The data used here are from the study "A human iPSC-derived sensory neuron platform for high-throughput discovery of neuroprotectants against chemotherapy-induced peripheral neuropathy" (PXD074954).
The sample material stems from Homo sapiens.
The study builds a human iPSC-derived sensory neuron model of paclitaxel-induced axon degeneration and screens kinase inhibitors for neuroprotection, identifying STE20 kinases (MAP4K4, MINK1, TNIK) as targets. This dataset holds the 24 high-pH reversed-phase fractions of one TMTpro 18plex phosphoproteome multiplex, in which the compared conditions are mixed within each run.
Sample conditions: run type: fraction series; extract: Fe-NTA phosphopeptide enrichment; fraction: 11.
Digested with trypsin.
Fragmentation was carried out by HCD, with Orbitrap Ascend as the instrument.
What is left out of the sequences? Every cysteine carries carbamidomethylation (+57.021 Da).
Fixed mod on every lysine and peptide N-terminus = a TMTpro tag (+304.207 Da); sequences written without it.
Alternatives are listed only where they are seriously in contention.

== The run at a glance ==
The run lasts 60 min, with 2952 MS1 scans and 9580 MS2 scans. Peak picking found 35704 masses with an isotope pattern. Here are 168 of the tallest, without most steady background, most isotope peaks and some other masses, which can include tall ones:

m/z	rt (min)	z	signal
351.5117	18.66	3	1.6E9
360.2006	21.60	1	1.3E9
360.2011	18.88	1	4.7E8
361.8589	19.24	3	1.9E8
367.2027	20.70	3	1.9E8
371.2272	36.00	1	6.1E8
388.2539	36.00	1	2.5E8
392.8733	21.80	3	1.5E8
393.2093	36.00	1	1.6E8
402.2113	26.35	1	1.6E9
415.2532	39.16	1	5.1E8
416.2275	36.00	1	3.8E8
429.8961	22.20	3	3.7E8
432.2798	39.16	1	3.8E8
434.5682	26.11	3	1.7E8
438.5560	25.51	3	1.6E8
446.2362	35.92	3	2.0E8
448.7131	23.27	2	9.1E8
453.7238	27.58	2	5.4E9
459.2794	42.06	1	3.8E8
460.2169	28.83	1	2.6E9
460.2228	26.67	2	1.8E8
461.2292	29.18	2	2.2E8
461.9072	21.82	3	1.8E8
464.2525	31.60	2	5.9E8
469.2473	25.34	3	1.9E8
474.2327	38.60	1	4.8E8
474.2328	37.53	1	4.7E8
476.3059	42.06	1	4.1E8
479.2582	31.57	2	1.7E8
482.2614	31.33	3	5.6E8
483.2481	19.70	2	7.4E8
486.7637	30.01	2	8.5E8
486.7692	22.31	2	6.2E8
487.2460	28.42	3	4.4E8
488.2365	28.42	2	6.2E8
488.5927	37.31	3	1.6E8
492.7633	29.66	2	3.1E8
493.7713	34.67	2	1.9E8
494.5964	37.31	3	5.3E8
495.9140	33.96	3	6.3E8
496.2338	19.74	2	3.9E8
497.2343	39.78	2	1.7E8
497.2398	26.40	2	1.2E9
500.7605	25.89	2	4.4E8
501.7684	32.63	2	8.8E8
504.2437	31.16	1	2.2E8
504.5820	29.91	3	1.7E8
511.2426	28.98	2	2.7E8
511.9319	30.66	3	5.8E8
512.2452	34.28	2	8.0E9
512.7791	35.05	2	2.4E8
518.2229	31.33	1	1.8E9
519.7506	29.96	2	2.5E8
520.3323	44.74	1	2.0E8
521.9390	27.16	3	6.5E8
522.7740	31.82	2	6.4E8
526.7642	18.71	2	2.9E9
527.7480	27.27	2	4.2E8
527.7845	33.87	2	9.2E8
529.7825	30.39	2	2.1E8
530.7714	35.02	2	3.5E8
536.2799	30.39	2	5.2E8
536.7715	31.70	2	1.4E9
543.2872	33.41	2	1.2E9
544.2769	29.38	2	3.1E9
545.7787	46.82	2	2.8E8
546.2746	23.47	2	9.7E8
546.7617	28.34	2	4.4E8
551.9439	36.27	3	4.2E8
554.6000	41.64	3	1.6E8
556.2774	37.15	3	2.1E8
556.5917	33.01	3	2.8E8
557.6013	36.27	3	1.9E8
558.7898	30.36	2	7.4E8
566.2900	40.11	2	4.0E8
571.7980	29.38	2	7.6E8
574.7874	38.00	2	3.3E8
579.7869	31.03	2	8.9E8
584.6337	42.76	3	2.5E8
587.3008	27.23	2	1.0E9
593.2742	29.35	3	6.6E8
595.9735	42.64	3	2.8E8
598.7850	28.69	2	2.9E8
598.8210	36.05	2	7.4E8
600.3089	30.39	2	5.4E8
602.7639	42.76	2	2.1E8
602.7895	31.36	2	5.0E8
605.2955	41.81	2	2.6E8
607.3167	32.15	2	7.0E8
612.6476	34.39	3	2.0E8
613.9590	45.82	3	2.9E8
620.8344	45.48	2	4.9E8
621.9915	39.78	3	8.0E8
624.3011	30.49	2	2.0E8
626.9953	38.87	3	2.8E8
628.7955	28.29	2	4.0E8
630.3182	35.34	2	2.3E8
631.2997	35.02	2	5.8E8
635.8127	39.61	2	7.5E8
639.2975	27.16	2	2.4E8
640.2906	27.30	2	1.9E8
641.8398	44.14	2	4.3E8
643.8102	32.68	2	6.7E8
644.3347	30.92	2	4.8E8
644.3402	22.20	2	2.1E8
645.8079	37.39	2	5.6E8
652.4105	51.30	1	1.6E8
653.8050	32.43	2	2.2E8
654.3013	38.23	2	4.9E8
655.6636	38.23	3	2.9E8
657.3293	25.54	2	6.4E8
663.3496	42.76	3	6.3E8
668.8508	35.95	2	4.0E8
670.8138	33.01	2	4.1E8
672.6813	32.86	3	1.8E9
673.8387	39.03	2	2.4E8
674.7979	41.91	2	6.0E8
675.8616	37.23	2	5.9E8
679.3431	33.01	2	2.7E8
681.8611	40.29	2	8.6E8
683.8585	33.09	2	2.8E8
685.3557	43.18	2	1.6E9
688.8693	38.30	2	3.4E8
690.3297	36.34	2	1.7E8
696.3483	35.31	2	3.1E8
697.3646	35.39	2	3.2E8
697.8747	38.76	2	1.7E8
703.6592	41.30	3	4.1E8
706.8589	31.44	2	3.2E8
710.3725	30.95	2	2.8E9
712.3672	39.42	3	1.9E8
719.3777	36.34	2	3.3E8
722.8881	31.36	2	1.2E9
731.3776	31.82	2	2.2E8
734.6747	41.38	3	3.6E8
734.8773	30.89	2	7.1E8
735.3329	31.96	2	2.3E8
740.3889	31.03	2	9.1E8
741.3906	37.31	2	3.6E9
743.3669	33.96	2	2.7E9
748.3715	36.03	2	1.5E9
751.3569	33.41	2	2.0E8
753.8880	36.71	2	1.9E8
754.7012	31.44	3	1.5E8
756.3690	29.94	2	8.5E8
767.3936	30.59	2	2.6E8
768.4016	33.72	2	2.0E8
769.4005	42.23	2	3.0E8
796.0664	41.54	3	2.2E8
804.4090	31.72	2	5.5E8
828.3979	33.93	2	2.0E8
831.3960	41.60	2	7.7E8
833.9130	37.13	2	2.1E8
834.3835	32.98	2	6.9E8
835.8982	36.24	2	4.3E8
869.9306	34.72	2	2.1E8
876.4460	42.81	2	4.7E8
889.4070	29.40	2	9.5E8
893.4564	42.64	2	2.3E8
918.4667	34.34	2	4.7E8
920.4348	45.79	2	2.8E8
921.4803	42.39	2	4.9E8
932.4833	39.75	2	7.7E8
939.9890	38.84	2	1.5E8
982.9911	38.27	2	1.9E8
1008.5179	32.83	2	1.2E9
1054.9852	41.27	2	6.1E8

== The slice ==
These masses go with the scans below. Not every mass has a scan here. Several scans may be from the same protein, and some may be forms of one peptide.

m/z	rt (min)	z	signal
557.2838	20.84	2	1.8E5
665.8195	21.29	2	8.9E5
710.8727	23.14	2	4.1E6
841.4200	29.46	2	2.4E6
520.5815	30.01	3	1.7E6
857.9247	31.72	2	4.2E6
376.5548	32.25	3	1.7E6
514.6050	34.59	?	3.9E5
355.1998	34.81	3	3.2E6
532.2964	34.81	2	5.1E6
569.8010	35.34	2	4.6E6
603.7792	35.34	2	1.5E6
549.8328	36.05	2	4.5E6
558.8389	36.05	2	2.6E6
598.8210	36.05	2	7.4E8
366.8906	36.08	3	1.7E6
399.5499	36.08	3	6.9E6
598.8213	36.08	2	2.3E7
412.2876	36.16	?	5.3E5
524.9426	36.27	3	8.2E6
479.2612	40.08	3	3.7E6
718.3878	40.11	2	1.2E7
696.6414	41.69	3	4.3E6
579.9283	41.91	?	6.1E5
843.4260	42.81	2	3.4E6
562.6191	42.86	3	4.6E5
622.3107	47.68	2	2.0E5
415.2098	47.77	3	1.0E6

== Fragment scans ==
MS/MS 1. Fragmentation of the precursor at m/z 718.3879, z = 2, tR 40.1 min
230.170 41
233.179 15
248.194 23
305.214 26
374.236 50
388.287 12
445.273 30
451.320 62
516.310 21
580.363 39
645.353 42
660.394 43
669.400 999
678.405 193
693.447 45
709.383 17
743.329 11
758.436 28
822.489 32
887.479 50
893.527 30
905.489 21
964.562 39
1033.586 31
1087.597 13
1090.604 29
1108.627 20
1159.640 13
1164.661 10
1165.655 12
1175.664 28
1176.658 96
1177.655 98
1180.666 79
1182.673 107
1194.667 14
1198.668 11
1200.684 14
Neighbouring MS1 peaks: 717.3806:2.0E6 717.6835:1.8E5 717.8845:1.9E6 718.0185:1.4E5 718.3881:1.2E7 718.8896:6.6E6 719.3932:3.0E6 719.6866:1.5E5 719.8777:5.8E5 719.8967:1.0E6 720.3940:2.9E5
Candidates, best first:
#1 S[+79.9663]AAELEK [99%]
Protein: M-phase phosphoprotein 8 (MPHOSPH8, Q99549)
Identified fragments: {"whole tag": 305.214, "b2-H3PO4": 445.273, "y1": 451.320, "b3-H3PO4": 516.310, "y2": 580.363, "b4-H3PO4": 645.353, "precursor-H3PO4^2": 669.400, "y3": 693.447, "precursor-H2O^2": 709.383, "b4": 743.329, "b5-H3PO4": 758.436, "y4": 822.489, "b6-H3PO4": 887.479, "y5": 893.527, "y6": 964.562}

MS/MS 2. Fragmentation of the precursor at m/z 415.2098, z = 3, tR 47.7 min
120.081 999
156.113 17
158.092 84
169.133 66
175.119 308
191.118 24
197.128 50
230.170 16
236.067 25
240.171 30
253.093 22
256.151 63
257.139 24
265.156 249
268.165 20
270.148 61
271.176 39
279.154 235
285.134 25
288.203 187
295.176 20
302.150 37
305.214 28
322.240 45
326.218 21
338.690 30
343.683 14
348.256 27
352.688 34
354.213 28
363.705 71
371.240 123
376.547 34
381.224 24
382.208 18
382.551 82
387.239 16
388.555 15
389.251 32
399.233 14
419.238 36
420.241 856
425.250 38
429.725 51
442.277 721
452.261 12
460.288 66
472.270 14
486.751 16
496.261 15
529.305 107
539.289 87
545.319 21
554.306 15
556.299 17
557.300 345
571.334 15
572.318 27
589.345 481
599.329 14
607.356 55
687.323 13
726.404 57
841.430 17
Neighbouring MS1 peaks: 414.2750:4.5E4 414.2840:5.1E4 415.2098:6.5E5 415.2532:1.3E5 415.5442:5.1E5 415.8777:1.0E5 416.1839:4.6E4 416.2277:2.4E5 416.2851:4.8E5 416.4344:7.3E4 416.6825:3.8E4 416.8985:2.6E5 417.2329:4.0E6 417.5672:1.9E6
Candidates, best first:
#1 DHFAT[+79.9663]IR [99%]
Protein: Serine/threonine-protein kinase TAO2 (TAOK2, Q9UL54)
Identified fragments: {"imm(F)": 120.081, "y1-NH3": 158.092, "y1": 175.119, "internal HF-CO": 257.139, "b2-H2O^2": 270.148, "y2-NH3": 271.176, "b2^2": 279.154, "internal HF": 285.134, "y2": 288.203, "y5-H3PO4^2": 295.176, "whole tag": 305.214, "b3-H2O^2": 343.683, "b3^2": 352.688, "y6-H3PO4^2": 363.705, "y3-H3PO4": 371.240, "precursor-H3PO4^3": 382.551, "b1": 420.241, "b5-H3PO4^2": 429.725, "y4-H3PO4": 442.277, "a2": 529.305, "b2-H2O": 539.289, "b2": 557.300, "y5-H3PO4": 589.345, "y5": 687.323, "y6-H3PO4": 726.404}

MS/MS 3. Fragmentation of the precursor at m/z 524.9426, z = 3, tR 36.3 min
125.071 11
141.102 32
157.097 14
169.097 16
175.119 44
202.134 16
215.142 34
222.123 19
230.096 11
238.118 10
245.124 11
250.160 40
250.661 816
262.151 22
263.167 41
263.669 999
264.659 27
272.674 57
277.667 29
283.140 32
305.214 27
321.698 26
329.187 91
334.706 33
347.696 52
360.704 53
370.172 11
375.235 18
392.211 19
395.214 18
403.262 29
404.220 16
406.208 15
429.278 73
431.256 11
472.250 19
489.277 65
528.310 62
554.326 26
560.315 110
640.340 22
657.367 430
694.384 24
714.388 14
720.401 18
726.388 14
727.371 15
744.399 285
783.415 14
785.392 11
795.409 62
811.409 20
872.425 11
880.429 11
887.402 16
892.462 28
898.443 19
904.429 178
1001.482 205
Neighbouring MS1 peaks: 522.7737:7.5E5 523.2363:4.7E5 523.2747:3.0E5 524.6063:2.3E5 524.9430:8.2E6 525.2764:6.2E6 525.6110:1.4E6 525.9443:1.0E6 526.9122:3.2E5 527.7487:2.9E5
Candidates, best first:
#1 TS[-18.0106]PPCSPANLSR [65%]
#2 T[-18.0106]SPPCSPANLSR [25%]
Protein: Choline-phosphate cytidylyltransferase A (PCYT1A, P49585)
Identified fragments, taking the likeliest candidate: {"y1": 175.119, "y2-NH3": 245.124, "y2": 262.151, "internal PAN": 283.140, "whole tag": 305.214, "y6^2": 329.187, "internal SPAN": 370.172, "y3": 375.235, "y4-NH3": 472.250, "y4": 489.277, "b3-H2O": 554.326, "y5": 560.315, "y6-NH3": 640.340, "y6": 657.367, "y7-H2O": 726.388, "y7-NH3": 727.371, "y7": 744.399, "b5-H2O": 811.409, "y8-NH3": 887.402, "b6-H2O": 898.443, "y8": 904.429, "y9": 1001.482}

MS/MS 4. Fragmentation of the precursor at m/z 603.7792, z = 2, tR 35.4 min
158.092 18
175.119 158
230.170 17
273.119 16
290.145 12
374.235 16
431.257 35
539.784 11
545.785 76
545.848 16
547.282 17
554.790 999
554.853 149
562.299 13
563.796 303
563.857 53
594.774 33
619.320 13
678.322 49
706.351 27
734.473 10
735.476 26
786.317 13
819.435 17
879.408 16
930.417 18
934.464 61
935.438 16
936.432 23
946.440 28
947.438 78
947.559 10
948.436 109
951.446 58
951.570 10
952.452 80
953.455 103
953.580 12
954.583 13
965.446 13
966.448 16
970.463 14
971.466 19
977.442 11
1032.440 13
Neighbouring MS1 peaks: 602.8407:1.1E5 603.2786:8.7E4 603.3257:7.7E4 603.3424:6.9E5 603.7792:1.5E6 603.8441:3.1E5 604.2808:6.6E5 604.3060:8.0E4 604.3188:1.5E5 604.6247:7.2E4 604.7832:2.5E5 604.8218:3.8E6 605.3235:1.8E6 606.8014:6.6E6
Candidates, best first:
#1 GS[+79.9663]MGSLDR [99%]
Protein: Splicing regulator ARVCF (ARVCF, O00192)
Identified fragments: {"y1-NH3": 158.092, "y1": 175.119, "y2-NH3": 273.119, "y2": 290.145, "b2-H3PO4": 431.257, "y5": 547.282, "precursor-H3PO4^2": 554.790, "b3-H3PO4": 562.299, "precursor-H2O^2": 594.774, "b4-H3PO4": 619.320, "y6": 678.322, "b5-H3PO4": 706.351, "b5-H2O": 786.317, "b6-H3PO4": 819.435, "b7-H3PO4": 934.464, "b7": 1032.440}

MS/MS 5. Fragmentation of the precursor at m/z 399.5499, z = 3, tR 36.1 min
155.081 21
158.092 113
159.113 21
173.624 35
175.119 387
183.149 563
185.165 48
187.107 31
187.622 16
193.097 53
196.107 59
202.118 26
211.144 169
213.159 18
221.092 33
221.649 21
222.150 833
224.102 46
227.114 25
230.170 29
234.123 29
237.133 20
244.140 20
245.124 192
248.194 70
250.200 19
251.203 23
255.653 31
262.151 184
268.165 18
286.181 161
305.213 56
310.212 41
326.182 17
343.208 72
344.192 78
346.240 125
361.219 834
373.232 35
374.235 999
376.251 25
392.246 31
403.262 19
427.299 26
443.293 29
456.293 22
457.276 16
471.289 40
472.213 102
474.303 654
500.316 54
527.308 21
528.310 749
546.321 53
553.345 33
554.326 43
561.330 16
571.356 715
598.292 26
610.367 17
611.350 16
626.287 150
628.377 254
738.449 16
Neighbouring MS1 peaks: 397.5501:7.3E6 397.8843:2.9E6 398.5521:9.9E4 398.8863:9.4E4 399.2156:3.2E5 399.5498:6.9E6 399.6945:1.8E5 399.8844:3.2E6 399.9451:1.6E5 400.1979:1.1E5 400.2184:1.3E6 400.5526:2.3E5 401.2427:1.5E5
Candidates, best first:
#1 S[+79.9663]PGPIVSR [99%]
Protein: Zinc finger C3HC-type protein 1 (ZC3HC1, Q86WB0)
Identified fragments: {"internal PG": 155.081, "y1-NH3": 158.092, "internal VS-CO": 159.113, "y1": 175.119, "internal PI-CO": 183.149, "internal IV-CO": 185.165, "internal VS": 187.107, "internal PI": 211.144, "internal IV": 213.159, "y2-H2O": 244.140, "y2-NH3": 245.124, "y2": 262.151, "internal GPI": 268.165, "y5^2": 286.181, "whole tag": 305.213, "internal PIV": 310.212, "y3-H2O": 343.208, "y3-NH3": 344.192, "y3": 361.219, "y4-H2O": 456.293, "y4-NH3": 457.276, "b2-H3PO4": 471.289, "b1": 472.213, "y4": 474.303, "b3-H3PO4": 528.310, "y5-H2O": 553.345, "y5-NH3": 554.326, "y5": 571.356, "a3": 598.292, "y6-H2O": 610.367, "y6-NH3": 611.350, "b3": 626.287, "y6": 628.377, "b5-H3PO4": 738.449}

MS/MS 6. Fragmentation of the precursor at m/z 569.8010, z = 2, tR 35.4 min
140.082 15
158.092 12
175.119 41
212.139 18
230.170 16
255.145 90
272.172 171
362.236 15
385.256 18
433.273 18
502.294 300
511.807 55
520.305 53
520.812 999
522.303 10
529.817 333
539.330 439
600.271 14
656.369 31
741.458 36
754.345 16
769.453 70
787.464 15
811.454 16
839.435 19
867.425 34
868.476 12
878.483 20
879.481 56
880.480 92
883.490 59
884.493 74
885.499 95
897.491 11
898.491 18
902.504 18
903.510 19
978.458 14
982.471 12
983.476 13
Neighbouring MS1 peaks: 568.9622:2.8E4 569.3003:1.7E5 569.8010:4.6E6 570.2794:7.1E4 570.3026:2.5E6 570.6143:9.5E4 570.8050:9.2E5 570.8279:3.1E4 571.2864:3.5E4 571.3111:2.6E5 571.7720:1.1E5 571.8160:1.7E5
Candidates, best first:
#1 GQS[+79.9663]PLPR [60%]
Protein: U6 snRNA phosphodiesterase 1 (USB1, Q9BQ65), if the peptide is right
Identified fragments: {"y1-NH3": 158.092, "y1": 175.119, "y2-NH3": 255.145, "y2": 272.172, "b1": 362.236, "y3": 385.256, "precursor-H3PO4^2": 520.812, "b4-H3PO4": 656.369, "b4": 754.345, "b5-H3PO4": 769.453, "a5": 839.435, "b5": 867.425}

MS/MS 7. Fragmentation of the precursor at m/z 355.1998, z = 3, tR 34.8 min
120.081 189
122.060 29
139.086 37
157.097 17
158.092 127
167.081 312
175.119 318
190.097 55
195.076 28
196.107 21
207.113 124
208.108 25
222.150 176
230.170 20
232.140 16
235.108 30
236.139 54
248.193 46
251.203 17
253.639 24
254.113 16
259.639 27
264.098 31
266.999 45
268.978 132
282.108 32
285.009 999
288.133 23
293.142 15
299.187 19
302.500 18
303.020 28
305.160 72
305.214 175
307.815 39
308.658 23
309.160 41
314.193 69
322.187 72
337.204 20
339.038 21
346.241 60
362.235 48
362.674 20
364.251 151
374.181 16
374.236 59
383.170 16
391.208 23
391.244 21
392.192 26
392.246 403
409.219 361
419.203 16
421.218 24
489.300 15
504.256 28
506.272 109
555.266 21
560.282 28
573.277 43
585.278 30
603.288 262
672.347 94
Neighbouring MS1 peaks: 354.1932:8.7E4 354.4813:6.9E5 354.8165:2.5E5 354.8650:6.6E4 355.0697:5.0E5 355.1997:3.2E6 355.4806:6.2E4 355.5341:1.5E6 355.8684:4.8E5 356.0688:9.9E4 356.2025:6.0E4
Candidates, best first:
#1 SPS[-18.0106]PSFR [90%]
Protein: Choline-phosphate cytidylyltransferase A (PCYT1A, P49585)
Identified fragments: {"imm(F)": 120.081, "y1-NH3": 158.092, "y1": 175.119, "y3-H2O^2": 196.107, "y4^2": 253.639, "internal S[-18.0106]PS": 254.113, "y2-NH3": 305.160, "whole tag": 305.214, "y2": 322.187, "a1": 364.251, "y3-H2O": 391.208, "y3-NH3": 392.192, "b1": 392.246, "y3": 409.219, "b2": 489.300, "y4": 506.272, "y6": 672.347}

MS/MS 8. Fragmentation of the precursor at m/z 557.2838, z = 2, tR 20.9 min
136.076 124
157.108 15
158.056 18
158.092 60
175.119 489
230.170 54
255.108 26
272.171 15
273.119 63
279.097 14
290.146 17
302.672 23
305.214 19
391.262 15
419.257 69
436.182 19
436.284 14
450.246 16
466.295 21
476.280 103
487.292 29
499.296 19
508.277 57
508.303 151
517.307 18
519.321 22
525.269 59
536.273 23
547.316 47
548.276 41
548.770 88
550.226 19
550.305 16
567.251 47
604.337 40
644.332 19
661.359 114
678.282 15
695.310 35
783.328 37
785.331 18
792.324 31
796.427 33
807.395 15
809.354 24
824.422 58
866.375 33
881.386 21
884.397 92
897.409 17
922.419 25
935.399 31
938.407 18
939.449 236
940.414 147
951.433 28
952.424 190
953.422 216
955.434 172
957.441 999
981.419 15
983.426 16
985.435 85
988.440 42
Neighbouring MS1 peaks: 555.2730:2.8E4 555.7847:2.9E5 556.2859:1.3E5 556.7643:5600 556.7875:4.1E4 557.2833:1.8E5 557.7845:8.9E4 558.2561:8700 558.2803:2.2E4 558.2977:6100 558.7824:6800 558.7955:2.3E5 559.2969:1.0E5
Candidates, best first:
#1 NQGGYDR [99%]
Protein: RNA-binding protein 3 (RBM3, P98179)
Identified fragments: {"imm(Y)": 136.076, "y1-H2O": 157.108, "y1-NH3": 158.092, "y1": 175.119, "y2-NH3": 273.119, "y2": 290.146, "whole tag": 305.214, "a1": 391.262, "b1": 419.257, "y3-NH3": 436.182, "a2": 519.321, "b2": 547.316, "precursor-H2O^2": 548.276, "precursor-NH3^2": 548.770, "y5-NH3": 550.226, "y5": 567.251, "b3": 604.337, "b4-NH3": 644.332, "b4": 661.359, "y6-NH3": 678.282, "y6": 695.310, "a5": 796.427, "b5-NH3": 807.395, "b5": 824.422, "b6-NH3": 922.419, "b6": 939.449}

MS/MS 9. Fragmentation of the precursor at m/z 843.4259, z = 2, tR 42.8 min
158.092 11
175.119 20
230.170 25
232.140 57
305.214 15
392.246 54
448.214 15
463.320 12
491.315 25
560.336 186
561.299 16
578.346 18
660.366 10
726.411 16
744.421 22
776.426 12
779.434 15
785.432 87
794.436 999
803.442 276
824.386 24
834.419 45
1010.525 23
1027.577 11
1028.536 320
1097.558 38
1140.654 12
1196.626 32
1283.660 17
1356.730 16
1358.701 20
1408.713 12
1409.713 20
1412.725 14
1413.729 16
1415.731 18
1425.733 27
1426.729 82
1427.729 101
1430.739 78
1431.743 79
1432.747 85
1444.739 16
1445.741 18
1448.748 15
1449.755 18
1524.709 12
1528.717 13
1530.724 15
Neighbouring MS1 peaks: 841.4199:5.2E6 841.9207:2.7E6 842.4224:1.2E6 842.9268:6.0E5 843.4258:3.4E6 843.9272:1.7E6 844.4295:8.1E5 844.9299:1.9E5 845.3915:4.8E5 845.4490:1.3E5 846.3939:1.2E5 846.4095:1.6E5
Candidates, best first:
#1 SVS[+79.9663]PSPSVLSEGR [95%]
Protein: Calcium-dependent secretion activator 2 (CADPS2, Q86UW7)
Identified fragments: {"y1-NH3": 158.092, "y1": 175.119, "y2": 232.140, "whole tag": 305.214, "b1": 392.246, "y4": 448.214, "a2": 463.320, "b2": 491.315, "b3-H3PO4": 560.336, "y5": 561.299, "y6": 660.366, "b5-H3PO4": 744.421, "precursor-H3PO4^2": 794.436, "b5-H2O": 824.386, "precursor-H2O^2": 834.419, "y10-H2O": 1010.525, "b8-H3PO4": 1027.577, "y10": 1028.536, "y11-H3PO4": 1097.558, "b9-H3PO4": 1140.654, "y12-H3PO4": 1196.626, "b11-H3PO4": 1356.730}

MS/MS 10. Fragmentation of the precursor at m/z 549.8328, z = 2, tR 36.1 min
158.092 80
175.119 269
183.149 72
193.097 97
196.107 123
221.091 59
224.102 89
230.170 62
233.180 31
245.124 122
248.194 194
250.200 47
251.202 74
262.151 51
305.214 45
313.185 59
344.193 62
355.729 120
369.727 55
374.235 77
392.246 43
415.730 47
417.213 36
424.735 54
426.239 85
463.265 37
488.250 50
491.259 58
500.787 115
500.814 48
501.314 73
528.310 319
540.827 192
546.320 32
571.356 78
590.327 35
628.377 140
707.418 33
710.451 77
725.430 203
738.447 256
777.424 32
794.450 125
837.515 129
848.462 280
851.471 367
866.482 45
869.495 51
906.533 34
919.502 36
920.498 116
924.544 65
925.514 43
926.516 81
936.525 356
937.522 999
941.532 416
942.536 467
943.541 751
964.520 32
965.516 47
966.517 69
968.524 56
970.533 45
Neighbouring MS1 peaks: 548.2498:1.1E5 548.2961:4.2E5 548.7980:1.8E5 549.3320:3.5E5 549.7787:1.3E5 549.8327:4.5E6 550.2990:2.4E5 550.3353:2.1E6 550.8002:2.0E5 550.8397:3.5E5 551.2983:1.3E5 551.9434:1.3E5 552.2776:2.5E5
Compared with scan 5, the neutral mass is about 97.98 Da lighter. The peaks in common include that scan's y1, y2, y5 and y6. Moved by the same mass: scan 5's b1 to 374.235, b3 to 528.310.
Candidates, best first:
#1 S[-18.0106]PGPIVSR [90%]
Protein: Zinc finger C3HC-type protein 1 (ZC3HC1, Q86WB0)
Identified fragments: {"y1-NH3": 158.092, "y1": 175.119, "y2-NH3": 245.124, "y2": 262.151, "whole tag": 305.214, "y3-NH3": 344.193, "b1": 374.235, "b3": 528.310, "precursor-H2O^2": 540.827, "y5": 571.356, "y6": 628.377, "y7-H2O": 707.418, "a5": 710.451, "y7": 725.430, "b5": 738.447, "b6": 837.515, "b7-H2O": 906.533, "b7": 924.544}

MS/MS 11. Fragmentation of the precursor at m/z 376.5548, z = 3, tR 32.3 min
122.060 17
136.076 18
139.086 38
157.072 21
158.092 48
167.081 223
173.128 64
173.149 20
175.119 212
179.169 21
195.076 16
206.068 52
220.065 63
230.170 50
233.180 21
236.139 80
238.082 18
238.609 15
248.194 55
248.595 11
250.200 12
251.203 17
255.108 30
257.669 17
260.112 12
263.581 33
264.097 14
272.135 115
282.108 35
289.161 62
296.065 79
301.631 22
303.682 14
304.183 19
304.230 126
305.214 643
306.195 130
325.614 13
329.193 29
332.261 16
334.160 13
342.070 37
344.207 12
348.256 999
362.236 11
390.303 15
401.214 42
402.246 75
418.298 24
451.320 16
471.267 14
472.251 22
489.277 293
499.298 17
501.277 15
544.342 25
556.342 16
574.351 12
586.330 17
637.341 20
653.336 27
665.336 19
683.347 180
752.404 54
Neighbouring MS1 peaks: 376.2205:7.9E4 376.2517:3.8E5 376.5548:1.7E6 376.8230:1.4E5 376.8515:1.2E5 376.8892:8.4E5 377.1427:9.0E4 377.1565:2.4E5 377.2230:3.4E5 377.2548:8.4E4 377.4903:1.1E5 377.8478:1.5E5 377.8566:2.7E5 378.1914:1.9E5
Candidates, best first:
#1 APS[-18.0106]PSINR [90%]
Protein: Rab5 GDP/GTP exchange factor (RABGEF1, Q9UJ41)
Identified fragments: {"internal PS[-18.0106]-CO": 139.086, "y1-NH3": 158.092, "internal PS[-18.0106]": 167.081, "y1": 175.119, "y4-H2O^2": 236.139, "y2-NH3": 272.135, "y2": 289.161, "whole tag": 305.214, "a1": 348.256, "y3": 402.246, "y4-H2O": 471.267, "y4-NH3": 472.251, "y4": 489.277, "y5": 586.330, "y6-H2O": 637.341, "y7": 752.404}

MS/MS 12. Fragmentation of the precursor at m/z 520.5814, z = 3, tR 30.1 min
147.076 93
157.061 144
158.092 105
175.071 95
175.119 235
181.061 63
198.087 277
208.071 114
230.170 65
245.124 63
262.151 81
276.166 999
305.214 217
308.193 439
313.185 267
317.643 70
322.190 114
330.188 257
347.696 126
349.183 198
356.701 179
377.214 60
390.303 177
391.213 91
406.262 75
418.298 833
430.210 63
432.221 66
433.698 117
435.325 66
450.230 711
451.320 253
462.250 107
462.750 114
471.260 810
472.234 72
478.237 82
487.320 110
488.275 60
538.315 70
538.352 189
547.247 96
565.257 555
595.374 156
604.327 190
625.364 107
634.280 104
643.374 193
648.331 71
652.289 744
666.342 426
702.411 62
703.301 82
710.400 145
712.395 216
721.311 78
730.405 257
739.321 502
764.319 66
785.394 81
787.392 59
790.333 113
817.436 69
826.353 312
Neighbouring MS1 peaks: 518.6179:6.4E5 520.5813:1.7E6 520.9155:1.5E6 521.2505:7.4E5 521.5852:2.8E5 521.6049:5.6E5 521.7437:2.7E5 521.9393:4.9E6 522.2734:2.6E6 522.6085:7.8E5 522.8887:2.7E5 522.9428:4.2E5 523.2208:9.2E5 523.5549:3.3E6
Candidates, best first: no confident match

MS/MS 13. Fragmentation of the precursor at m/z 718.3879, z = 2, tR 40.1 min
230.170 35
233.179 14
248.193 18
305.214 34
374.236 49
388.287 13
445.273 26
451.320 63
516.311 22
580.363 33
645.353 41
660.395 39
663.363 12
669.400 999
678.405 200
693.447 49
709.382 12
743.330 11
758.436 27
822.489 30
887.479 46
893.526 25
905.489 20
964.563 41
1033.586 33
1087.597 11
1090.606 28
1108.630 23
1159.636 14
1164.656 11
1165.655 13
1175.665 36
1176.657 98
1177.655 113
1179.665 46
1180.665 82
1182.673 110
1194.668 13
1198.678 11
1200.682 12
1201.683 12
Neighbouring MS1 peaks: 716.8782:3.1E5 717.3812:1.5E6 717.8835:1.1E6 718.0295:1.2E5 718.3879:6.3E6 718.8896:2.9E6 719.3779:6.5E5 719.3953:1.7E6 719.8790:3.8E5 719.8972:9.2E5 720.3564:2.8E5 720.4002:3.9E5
The same precursor as scan 1 and at about the same time. The peaks in common include scan 1's b4, y1, y2, y3, y4, y5 and y6.
Candidates, best first:
#1 S[+79.9663]AAELEK [99%]
Protein: M-phase phosphoprotein 8 (MPHOSPH8, Q99549)
Identified fragments: {"whole tag": 305.214, "b2-H3PO4": 445.273, "y1": 451.320, "b3-H3PO4": 516.311, "y2": 580.363, "b4-H3PO4": 645.353, "precursor-H3PO4^2": 669.400, "y3": 693.447, "precursor-H2O^2": 709.382, "b4": 743.330, "b5-H3PO4": 758.436, "y4": 822.489, "b6-H3PO4": 887.479, "y5": 893.526, "y6": 964.563}

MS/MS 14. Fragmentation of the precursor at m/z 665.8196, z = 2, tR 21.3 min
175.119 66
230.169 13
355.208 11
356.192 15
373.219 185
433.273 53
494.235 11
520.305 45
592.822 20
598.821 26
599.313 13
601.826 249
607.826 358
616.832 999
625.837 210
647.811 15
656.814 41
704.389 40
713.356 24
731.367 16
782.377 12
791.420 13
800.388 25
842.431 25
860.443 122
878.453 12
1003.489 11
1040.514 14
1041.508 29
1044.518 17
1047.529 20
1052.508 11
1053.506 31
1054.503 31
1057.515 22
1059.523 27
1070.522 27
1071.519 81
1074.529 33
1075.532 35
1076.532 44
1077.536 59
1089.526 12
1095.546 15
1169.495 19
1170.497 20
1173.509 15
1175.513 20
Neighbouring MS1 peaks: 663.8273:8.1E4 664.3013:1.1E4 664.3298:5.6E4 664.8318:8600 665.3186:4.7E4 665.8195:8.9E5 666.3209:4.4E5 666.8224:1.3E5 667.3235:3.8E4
Candidates, best first:
#1 QSPSSS[+79.9663]PTR [98%]
Protein: Choline-phosphate cytidylyltransferase A (PCYT1A, P49585)
Identified fragments: {"y1": 175.119, "y3-H2O": 355.208, "y3-NH3": 356.192, "y3": 373.219, "b1": 433.273, "b2": 520.305, "precursor-H3PO4^2": 616.832, "precursor-H2O^2": 656.814, "b4": 704.389, "y7-H3PO4": 713.356, "b5": 791.420, "y8-H3PO4": 800.388, "b6-H3PO4": 860.443}

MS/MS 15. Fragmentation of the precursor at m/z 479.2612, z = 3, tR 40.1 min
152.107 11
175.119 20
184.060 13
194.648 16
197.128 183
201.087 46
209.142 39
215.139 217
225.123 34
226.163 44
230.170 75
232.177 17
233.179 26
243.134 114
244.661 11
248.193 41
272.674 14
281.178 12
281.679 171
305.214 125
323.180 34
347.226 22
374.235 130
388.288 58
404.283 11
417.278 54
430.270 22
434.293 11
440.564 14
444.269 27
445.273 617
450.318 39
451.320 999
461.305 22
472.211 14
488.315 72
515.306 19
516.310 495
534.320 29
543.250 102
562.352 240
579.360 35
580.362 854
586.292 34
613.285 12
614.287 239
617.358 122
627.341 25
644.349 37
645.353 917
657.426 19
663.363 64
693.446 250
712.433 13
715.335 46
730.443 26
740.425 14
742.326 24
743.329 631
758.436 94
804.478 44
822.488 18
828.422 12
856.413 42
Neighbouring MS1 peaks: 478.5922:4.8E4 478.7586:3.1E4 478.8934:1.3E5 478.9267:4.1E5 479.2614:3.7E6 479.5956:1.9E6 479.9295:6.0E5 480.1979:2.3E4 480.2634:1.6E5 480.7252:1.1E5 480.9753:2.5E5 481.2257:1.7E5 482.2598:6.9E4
Same neutral mass as scan 1, at another charge and at about the same time. The peaks in common include that scan's b4, y1, y2, y3 and y4.
Candidates, best first:
#1 S[+79.9663]AAELEK [99%]
Protein: M-phase phosphoprotein 8 (MPHOSPH8, Q99549)
Identified fragments: {"internal AE": 201.087, "internal EL-CO": 215.139, "internal EL-H2O": 225.123, "y1^2": 226.163, "internal EL": 243.134, "y2-H2O^2": 281.679, "whole tag": 305.214, "y3^2": 347.226, "y1-NH3": 434.293, "b2-H3PO4": 445.273, "y1": 451.320, "b1": 472.211, "b3-H3PO4": 516.310, "b2": 543.250, "y2-H2O": 562.352, "y2": 580.362, "a3": 586.292, "b3": 614.287, "b4-H3PO4": 645.353, "y3": 693.446, "a4": 715.335, "b4": 743.329, "b5-H3PO4": 758.436, "y4-H2O": 804.478, "y4": 822.488, "a5": 828.422, "b5": 856.413}

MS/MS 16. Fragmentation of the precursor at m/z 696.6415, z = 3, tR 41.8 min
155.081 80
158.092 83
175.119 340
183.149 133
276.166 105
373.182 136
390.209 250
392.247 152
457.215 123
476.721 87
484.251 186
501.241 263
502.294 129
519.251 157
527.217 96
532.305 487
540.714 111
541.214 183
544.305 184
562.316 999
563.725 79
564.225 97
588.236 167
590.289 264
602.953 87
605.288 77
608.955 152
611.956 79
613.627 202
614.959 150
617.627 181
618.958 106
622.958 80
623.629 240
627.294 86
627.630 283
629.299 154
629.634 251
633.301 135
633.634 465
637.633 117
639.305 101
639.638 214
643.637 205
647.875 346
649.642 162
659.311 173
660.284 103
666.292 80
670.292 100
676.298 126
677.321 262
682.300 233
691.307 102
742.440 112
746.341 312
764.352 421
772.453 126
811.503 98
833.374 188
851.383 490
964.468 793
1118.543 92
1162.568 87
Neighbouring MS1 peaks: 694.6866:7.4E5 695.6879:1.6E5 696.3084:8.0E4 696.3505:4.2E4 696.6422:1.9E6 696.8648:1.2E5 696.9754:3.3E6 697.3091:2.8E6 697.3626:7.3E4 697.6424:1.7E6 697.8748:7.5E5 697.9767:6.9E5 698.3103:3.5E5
Candidates, best first: no confident match

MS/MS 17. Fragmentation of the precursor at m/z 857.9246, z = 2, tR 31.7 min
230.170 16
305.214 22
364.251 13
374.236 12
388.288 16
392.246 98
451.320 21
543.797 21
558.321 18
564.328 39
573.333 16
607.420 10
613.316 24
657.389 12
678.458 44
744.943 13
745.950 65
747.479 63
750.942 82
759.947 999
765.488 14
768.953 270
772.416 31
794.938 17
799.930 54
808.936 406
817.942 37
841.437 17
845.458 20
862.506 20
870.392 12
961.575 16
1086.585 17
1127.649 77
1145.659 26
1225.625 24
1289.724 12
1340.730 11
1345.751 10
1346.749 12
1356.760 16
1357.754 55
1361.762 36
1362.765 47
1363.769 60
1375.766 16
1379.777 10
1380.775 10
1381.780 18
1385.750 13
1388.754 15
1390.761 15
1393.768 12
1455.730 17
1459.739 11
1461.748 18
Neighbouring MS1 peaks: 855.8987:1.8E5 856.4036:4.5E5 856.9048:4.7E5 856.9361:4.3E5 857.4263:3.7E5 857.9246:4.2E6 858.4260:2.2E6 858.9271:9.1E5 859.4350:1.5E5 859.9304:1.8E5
Candidates, best first:
#1 S[+79.9663]PSVDS[+79.9663]ARK [65%]
#2 SPS[+79.9663]VDS[+79.9663]ARK [30%]
Protein: Splicing regulator ARVCF (ARVCF, O00192)
Identified fragments, taking the likeliest candidate: {"whole tag": 305.214, "y1": 451.320, "b3-H3PO4": 558.321, "y8-H3PO4^2": 573.333, "y2": 607.420, "y8-H2O^2": 613.316, "b4-H3PO4": 657.389, "y3": 678.458, "y4-H3PO4": 747.479, "b5-H3PO4": 772.416, "precursor-H3PO4^2": 808.936, "y4": 845.458, "y5-H3PO4": 862.506, "b5": 870.392, "y6-H3PO4": 961.575, "y8-H3PO4": 1145.659, "y8-H2O": 1225.625}

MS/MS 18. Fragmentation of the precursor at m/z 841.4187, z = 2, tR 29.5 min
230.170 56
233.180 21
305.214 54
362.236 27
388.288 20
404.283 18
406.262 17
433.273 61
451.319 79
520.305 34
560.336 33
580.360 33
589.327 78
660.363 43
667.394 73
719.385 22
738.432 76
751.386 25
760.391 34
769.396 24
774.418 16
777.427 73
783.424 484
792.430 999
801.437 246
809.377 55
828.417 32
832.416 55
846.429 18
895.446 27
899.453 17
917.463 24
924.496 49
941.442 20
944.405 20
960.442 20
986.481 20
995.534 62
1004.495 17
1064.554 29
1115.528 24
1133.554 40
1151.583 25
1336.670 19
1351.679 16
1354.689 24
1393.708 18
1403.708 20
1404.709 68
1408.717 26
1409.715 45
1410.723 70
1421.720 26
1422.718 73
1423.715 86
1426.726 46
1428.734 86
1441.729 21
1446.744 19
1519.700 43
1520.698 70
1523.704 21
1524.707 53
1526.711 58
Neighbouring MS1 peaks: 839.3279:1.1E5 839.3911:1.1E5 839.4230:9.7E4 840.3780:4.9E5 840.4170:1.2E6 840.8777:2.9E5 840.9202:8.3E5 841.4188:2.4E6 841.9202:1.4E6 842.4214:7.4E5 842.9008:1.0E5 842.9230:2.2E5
Candidates, best first:
#1 GASS[+79.9663]AGEASEK [98%]
Protein: Splicing regulator ARVCF (ARVCF, O00192)
Identified fragments: {"whole tag": 305.214, "b1": 362.236, "b2": 433.273, "y1": 451.319, "b3": 520.305, "y2": 580.360, "b4-H3PO4": 589.327, "b5-H3PO4": 660.363, "y3": 667.394, "y4": 738.432, "precursor-H3PO4^2": 792.430, "precursor-H2O^2": 832.416, "b7-H3PO4": 846.429, "b8-H3PO4": 917.463, "y6": 924.496, "b7": 944.405, "y7": 995.534, "b9-H3PO4": 1004.495, "y8-H3PO4": 1064.554, "y9-H3PO4": 1151.583}

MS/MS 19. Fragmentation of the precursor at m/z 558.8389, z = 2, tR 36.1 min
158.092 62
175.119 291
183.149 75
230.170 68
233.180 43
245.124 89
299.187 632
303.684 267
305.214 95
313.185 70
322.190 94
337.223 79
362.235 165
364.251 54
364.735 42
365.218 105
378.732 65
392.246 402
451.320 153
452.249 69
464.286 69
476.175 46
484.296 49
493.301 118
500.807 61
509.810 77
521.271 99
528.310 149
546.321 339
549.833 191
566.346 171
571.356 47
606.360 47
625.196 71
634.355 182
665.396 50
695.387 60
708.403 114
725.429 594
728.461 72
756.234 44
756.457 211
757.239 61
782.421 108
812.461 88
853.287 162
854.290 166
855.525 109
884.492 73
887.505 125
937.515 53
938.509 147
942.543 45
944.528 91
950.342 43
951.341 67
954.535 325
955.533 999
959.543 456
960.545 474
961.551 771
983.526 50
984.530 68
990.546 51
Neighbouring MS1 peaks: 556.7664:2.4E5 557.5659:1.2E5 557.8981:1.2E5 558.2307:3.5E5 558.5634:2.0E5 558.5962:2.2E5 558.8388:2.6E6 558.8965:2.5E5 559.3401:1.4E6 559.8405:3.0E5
Against scan 10, the neutral mass is about 18.01 Da heavier. The peaks in common include scan 10's y1, y5 and y7. Moved by the same mass: scan 10's b1 to 392.246, b3 to 546.321, b5 to 756.457, b6 to 855.525.
Candidates, best first:
#1 SPGPIVSR [98%]
Protein: Zinc finger C3HC-type protein 1 (ZC3HC1, Q86WB0)
Identified fragments: {"y1-NH3": 158.092, "y1": 175.119, "y2-NH3": 245.124, "whole tag": 305.214, "a1": 364.251, "internal PGPI": 365.218, "b1": 392.246, "internal PGPIV": 464.286, "b3-H2O": 528.310, "b3": 546.321, "precursor-H2O^2": 549.833, "y5": 571.356, "y7-NH3": 708.403, "y7": 725.429, "a5": 728.461, "b5": 756.457, "b6": 855.525}

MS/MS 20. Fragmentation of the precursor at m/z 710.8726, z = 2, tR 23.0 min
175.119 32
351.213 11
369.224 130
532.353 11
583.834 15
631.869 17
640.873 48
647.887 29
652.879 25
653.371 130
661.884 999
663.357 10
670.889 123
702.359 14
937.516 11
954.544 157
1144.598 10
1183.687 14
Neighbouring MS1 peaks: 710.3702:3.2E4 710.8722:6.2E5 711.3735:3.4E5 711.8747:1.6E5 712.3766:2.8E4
Candidates, best first:
#1 ARQPQS[+79.9663]PPR [99%]
Protein: Pericentrin (PCNT, O95613)
Identified fragments: {"y1": 175.119, "y3-H2O": 351.213, "y3": 369.224, "b2": 532.353, "precursor-H3PO4^2": 661.884, "y6-H3PO4": 663.357, "precursor-NH3^2": 702.359, "b6-H3PO4": 954.544}

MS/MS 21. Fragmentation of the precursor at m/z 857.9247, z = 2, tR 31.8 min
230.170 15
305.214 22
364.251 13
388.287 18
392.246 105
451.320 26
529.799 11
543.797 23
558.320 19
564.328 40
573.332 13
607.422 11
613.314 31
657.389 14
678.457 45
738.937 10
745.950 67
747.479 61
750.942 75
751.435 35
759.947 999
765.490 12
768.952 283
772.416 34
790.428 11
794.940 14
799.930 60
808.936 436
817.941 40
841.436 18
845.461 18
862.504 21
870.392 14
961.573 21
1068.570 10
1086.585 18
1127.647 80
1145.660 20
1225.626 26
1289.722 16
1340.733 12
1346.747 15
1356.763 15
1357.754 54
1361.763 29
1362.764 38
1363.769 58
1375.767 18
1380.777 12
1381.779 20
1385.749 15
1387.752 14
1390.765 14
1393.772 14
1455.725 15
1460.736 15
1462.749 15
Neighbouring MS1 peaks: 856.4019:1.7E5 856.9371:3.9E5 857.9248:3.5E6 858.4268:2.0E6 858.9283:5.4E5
Candidates, best first:
#1 SPS[+79.9663]VDS[+79.9663]ARK [70%]
#2 S[+79.9663]PSVDS[+79.9663]ARK [30%]
Protein: Splicing regulator ARVCF (ARVCF, O00192)
Identified fragments, taking the likeliest candidate: {"whole tag": 305.214, "a1": 364.251, "b1": 392.246, "y1": 451.320, "b3-H3PO4": 558.320, "y2": 607.422, "y8-H3PO4^2": 613.314, "b4-H3PO4": 657.389, "y3": 678.457, "y4-H3PO4": 747.479, "b5-H3PO4": 772.416, "precursor-H3PO4^2": 808.936, "y4": 845.461, "y5-H3PO4": 862.504, "b5": 870.392, "y6-H3PO4": 961.573, "y8-H3PO4": 1225.626}

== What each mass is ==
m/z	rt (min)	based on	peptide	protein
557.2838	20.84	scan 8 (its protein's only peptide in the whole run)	NQGGYDR	RBM3 (rests on one peptide)
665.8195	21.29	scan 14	QSPSSS[+79.9663]PTR	PCYT1A
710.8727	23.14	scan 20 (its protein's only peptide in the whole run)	ARQPQS[+79.9663]PPR	PCNT (rests on one peptide)
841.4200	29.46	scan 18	GASS[+79.9663]AGEASEK	ARVCF
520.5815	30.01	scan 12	unassigned	-
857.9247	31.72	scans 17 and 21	SPS[+79.9663]VDS[+79.9663]ARK (site uncertain)	ARVCF
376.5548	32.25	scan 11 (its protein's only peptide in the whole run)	APS[-18.0106]PSINR	RABGEF1 (rests on one peptide)
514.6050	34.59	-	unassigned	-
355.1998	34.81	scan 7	SPS[-18.0106]PSFR	PCYT1A
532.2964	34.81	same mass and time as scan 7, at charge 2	SPS[-18.0106]PSFR	PCYT1A
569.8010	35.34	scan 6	GQS[+79.9663]PLPR (uncertain)	USB1, if the peptide is right
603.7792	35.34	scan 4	GS[+79.9663]MGSLDR	ARVCF
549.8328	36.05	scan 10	S[-18.0106]PGPIVSR	ZC3HC1
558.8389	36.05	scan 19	SPGPIVSR	ZC3HC1
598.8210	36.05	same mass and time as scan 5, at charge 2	S[+79.9663]PGPIVSR	ZC3HC1
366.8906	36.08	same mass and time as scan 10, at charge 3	S[-18.0106]PGPIVSR	ZC3HC1
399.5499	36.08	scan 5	S[+79.9663]PGPIVSR	ZC3HC1
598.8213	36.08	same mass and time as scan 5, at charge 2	S[+79.9663]PGPIVSR	ZC3HC1
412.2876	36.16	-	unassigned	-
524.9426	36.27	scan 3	TS[-18.0106]PPCSPANLSR (site uncertain)	PCYT1A
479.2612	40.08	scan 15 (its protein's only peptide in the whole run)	S[+79.9663]AAELEK	MPHOSPH8 (rests on one peptide)
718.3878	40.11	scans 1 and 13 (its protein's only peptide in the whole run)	S[+79.9663]AAELEK	MPHOSPH8 (rests on one peptide)
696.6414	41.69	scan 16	unassigned	-
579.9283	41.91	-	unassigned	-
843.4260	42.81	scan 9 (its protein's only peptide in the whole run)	SVS[+79.9663]PSPSVLSEGR	CADPS2 (rests on one peptide)
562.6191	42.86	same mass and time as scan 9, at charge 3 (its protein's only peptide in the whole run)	SVS[+79.9663]PSPSVLSEGR	CADPS2 (rests on one peptide)
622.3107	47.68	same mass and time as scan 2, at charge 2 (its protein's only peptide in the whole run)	DHFAT[+79.9663]IR	TAOK2 (rests on one peptide)
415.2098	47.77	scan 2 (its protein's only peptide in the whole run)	DHFAT[+79.9663]IR	TAOK2 (rests on one peptide)

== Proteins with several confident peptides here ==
- Scans 3, 7 and 14: 3 peptides of Choline-phosphate cytidylyltransferase A (PCYT1A, P49585). These scans cover residues 318-326, 329-335 and 342-353 of its 367 residues.
- Scans 4, 17, 18 and 21: 3 peptides of Splicing regulator ARVCF (ARVCF, O00192). These scans cover residues 331-338, 343-351 and 913-923 of its 962 residues.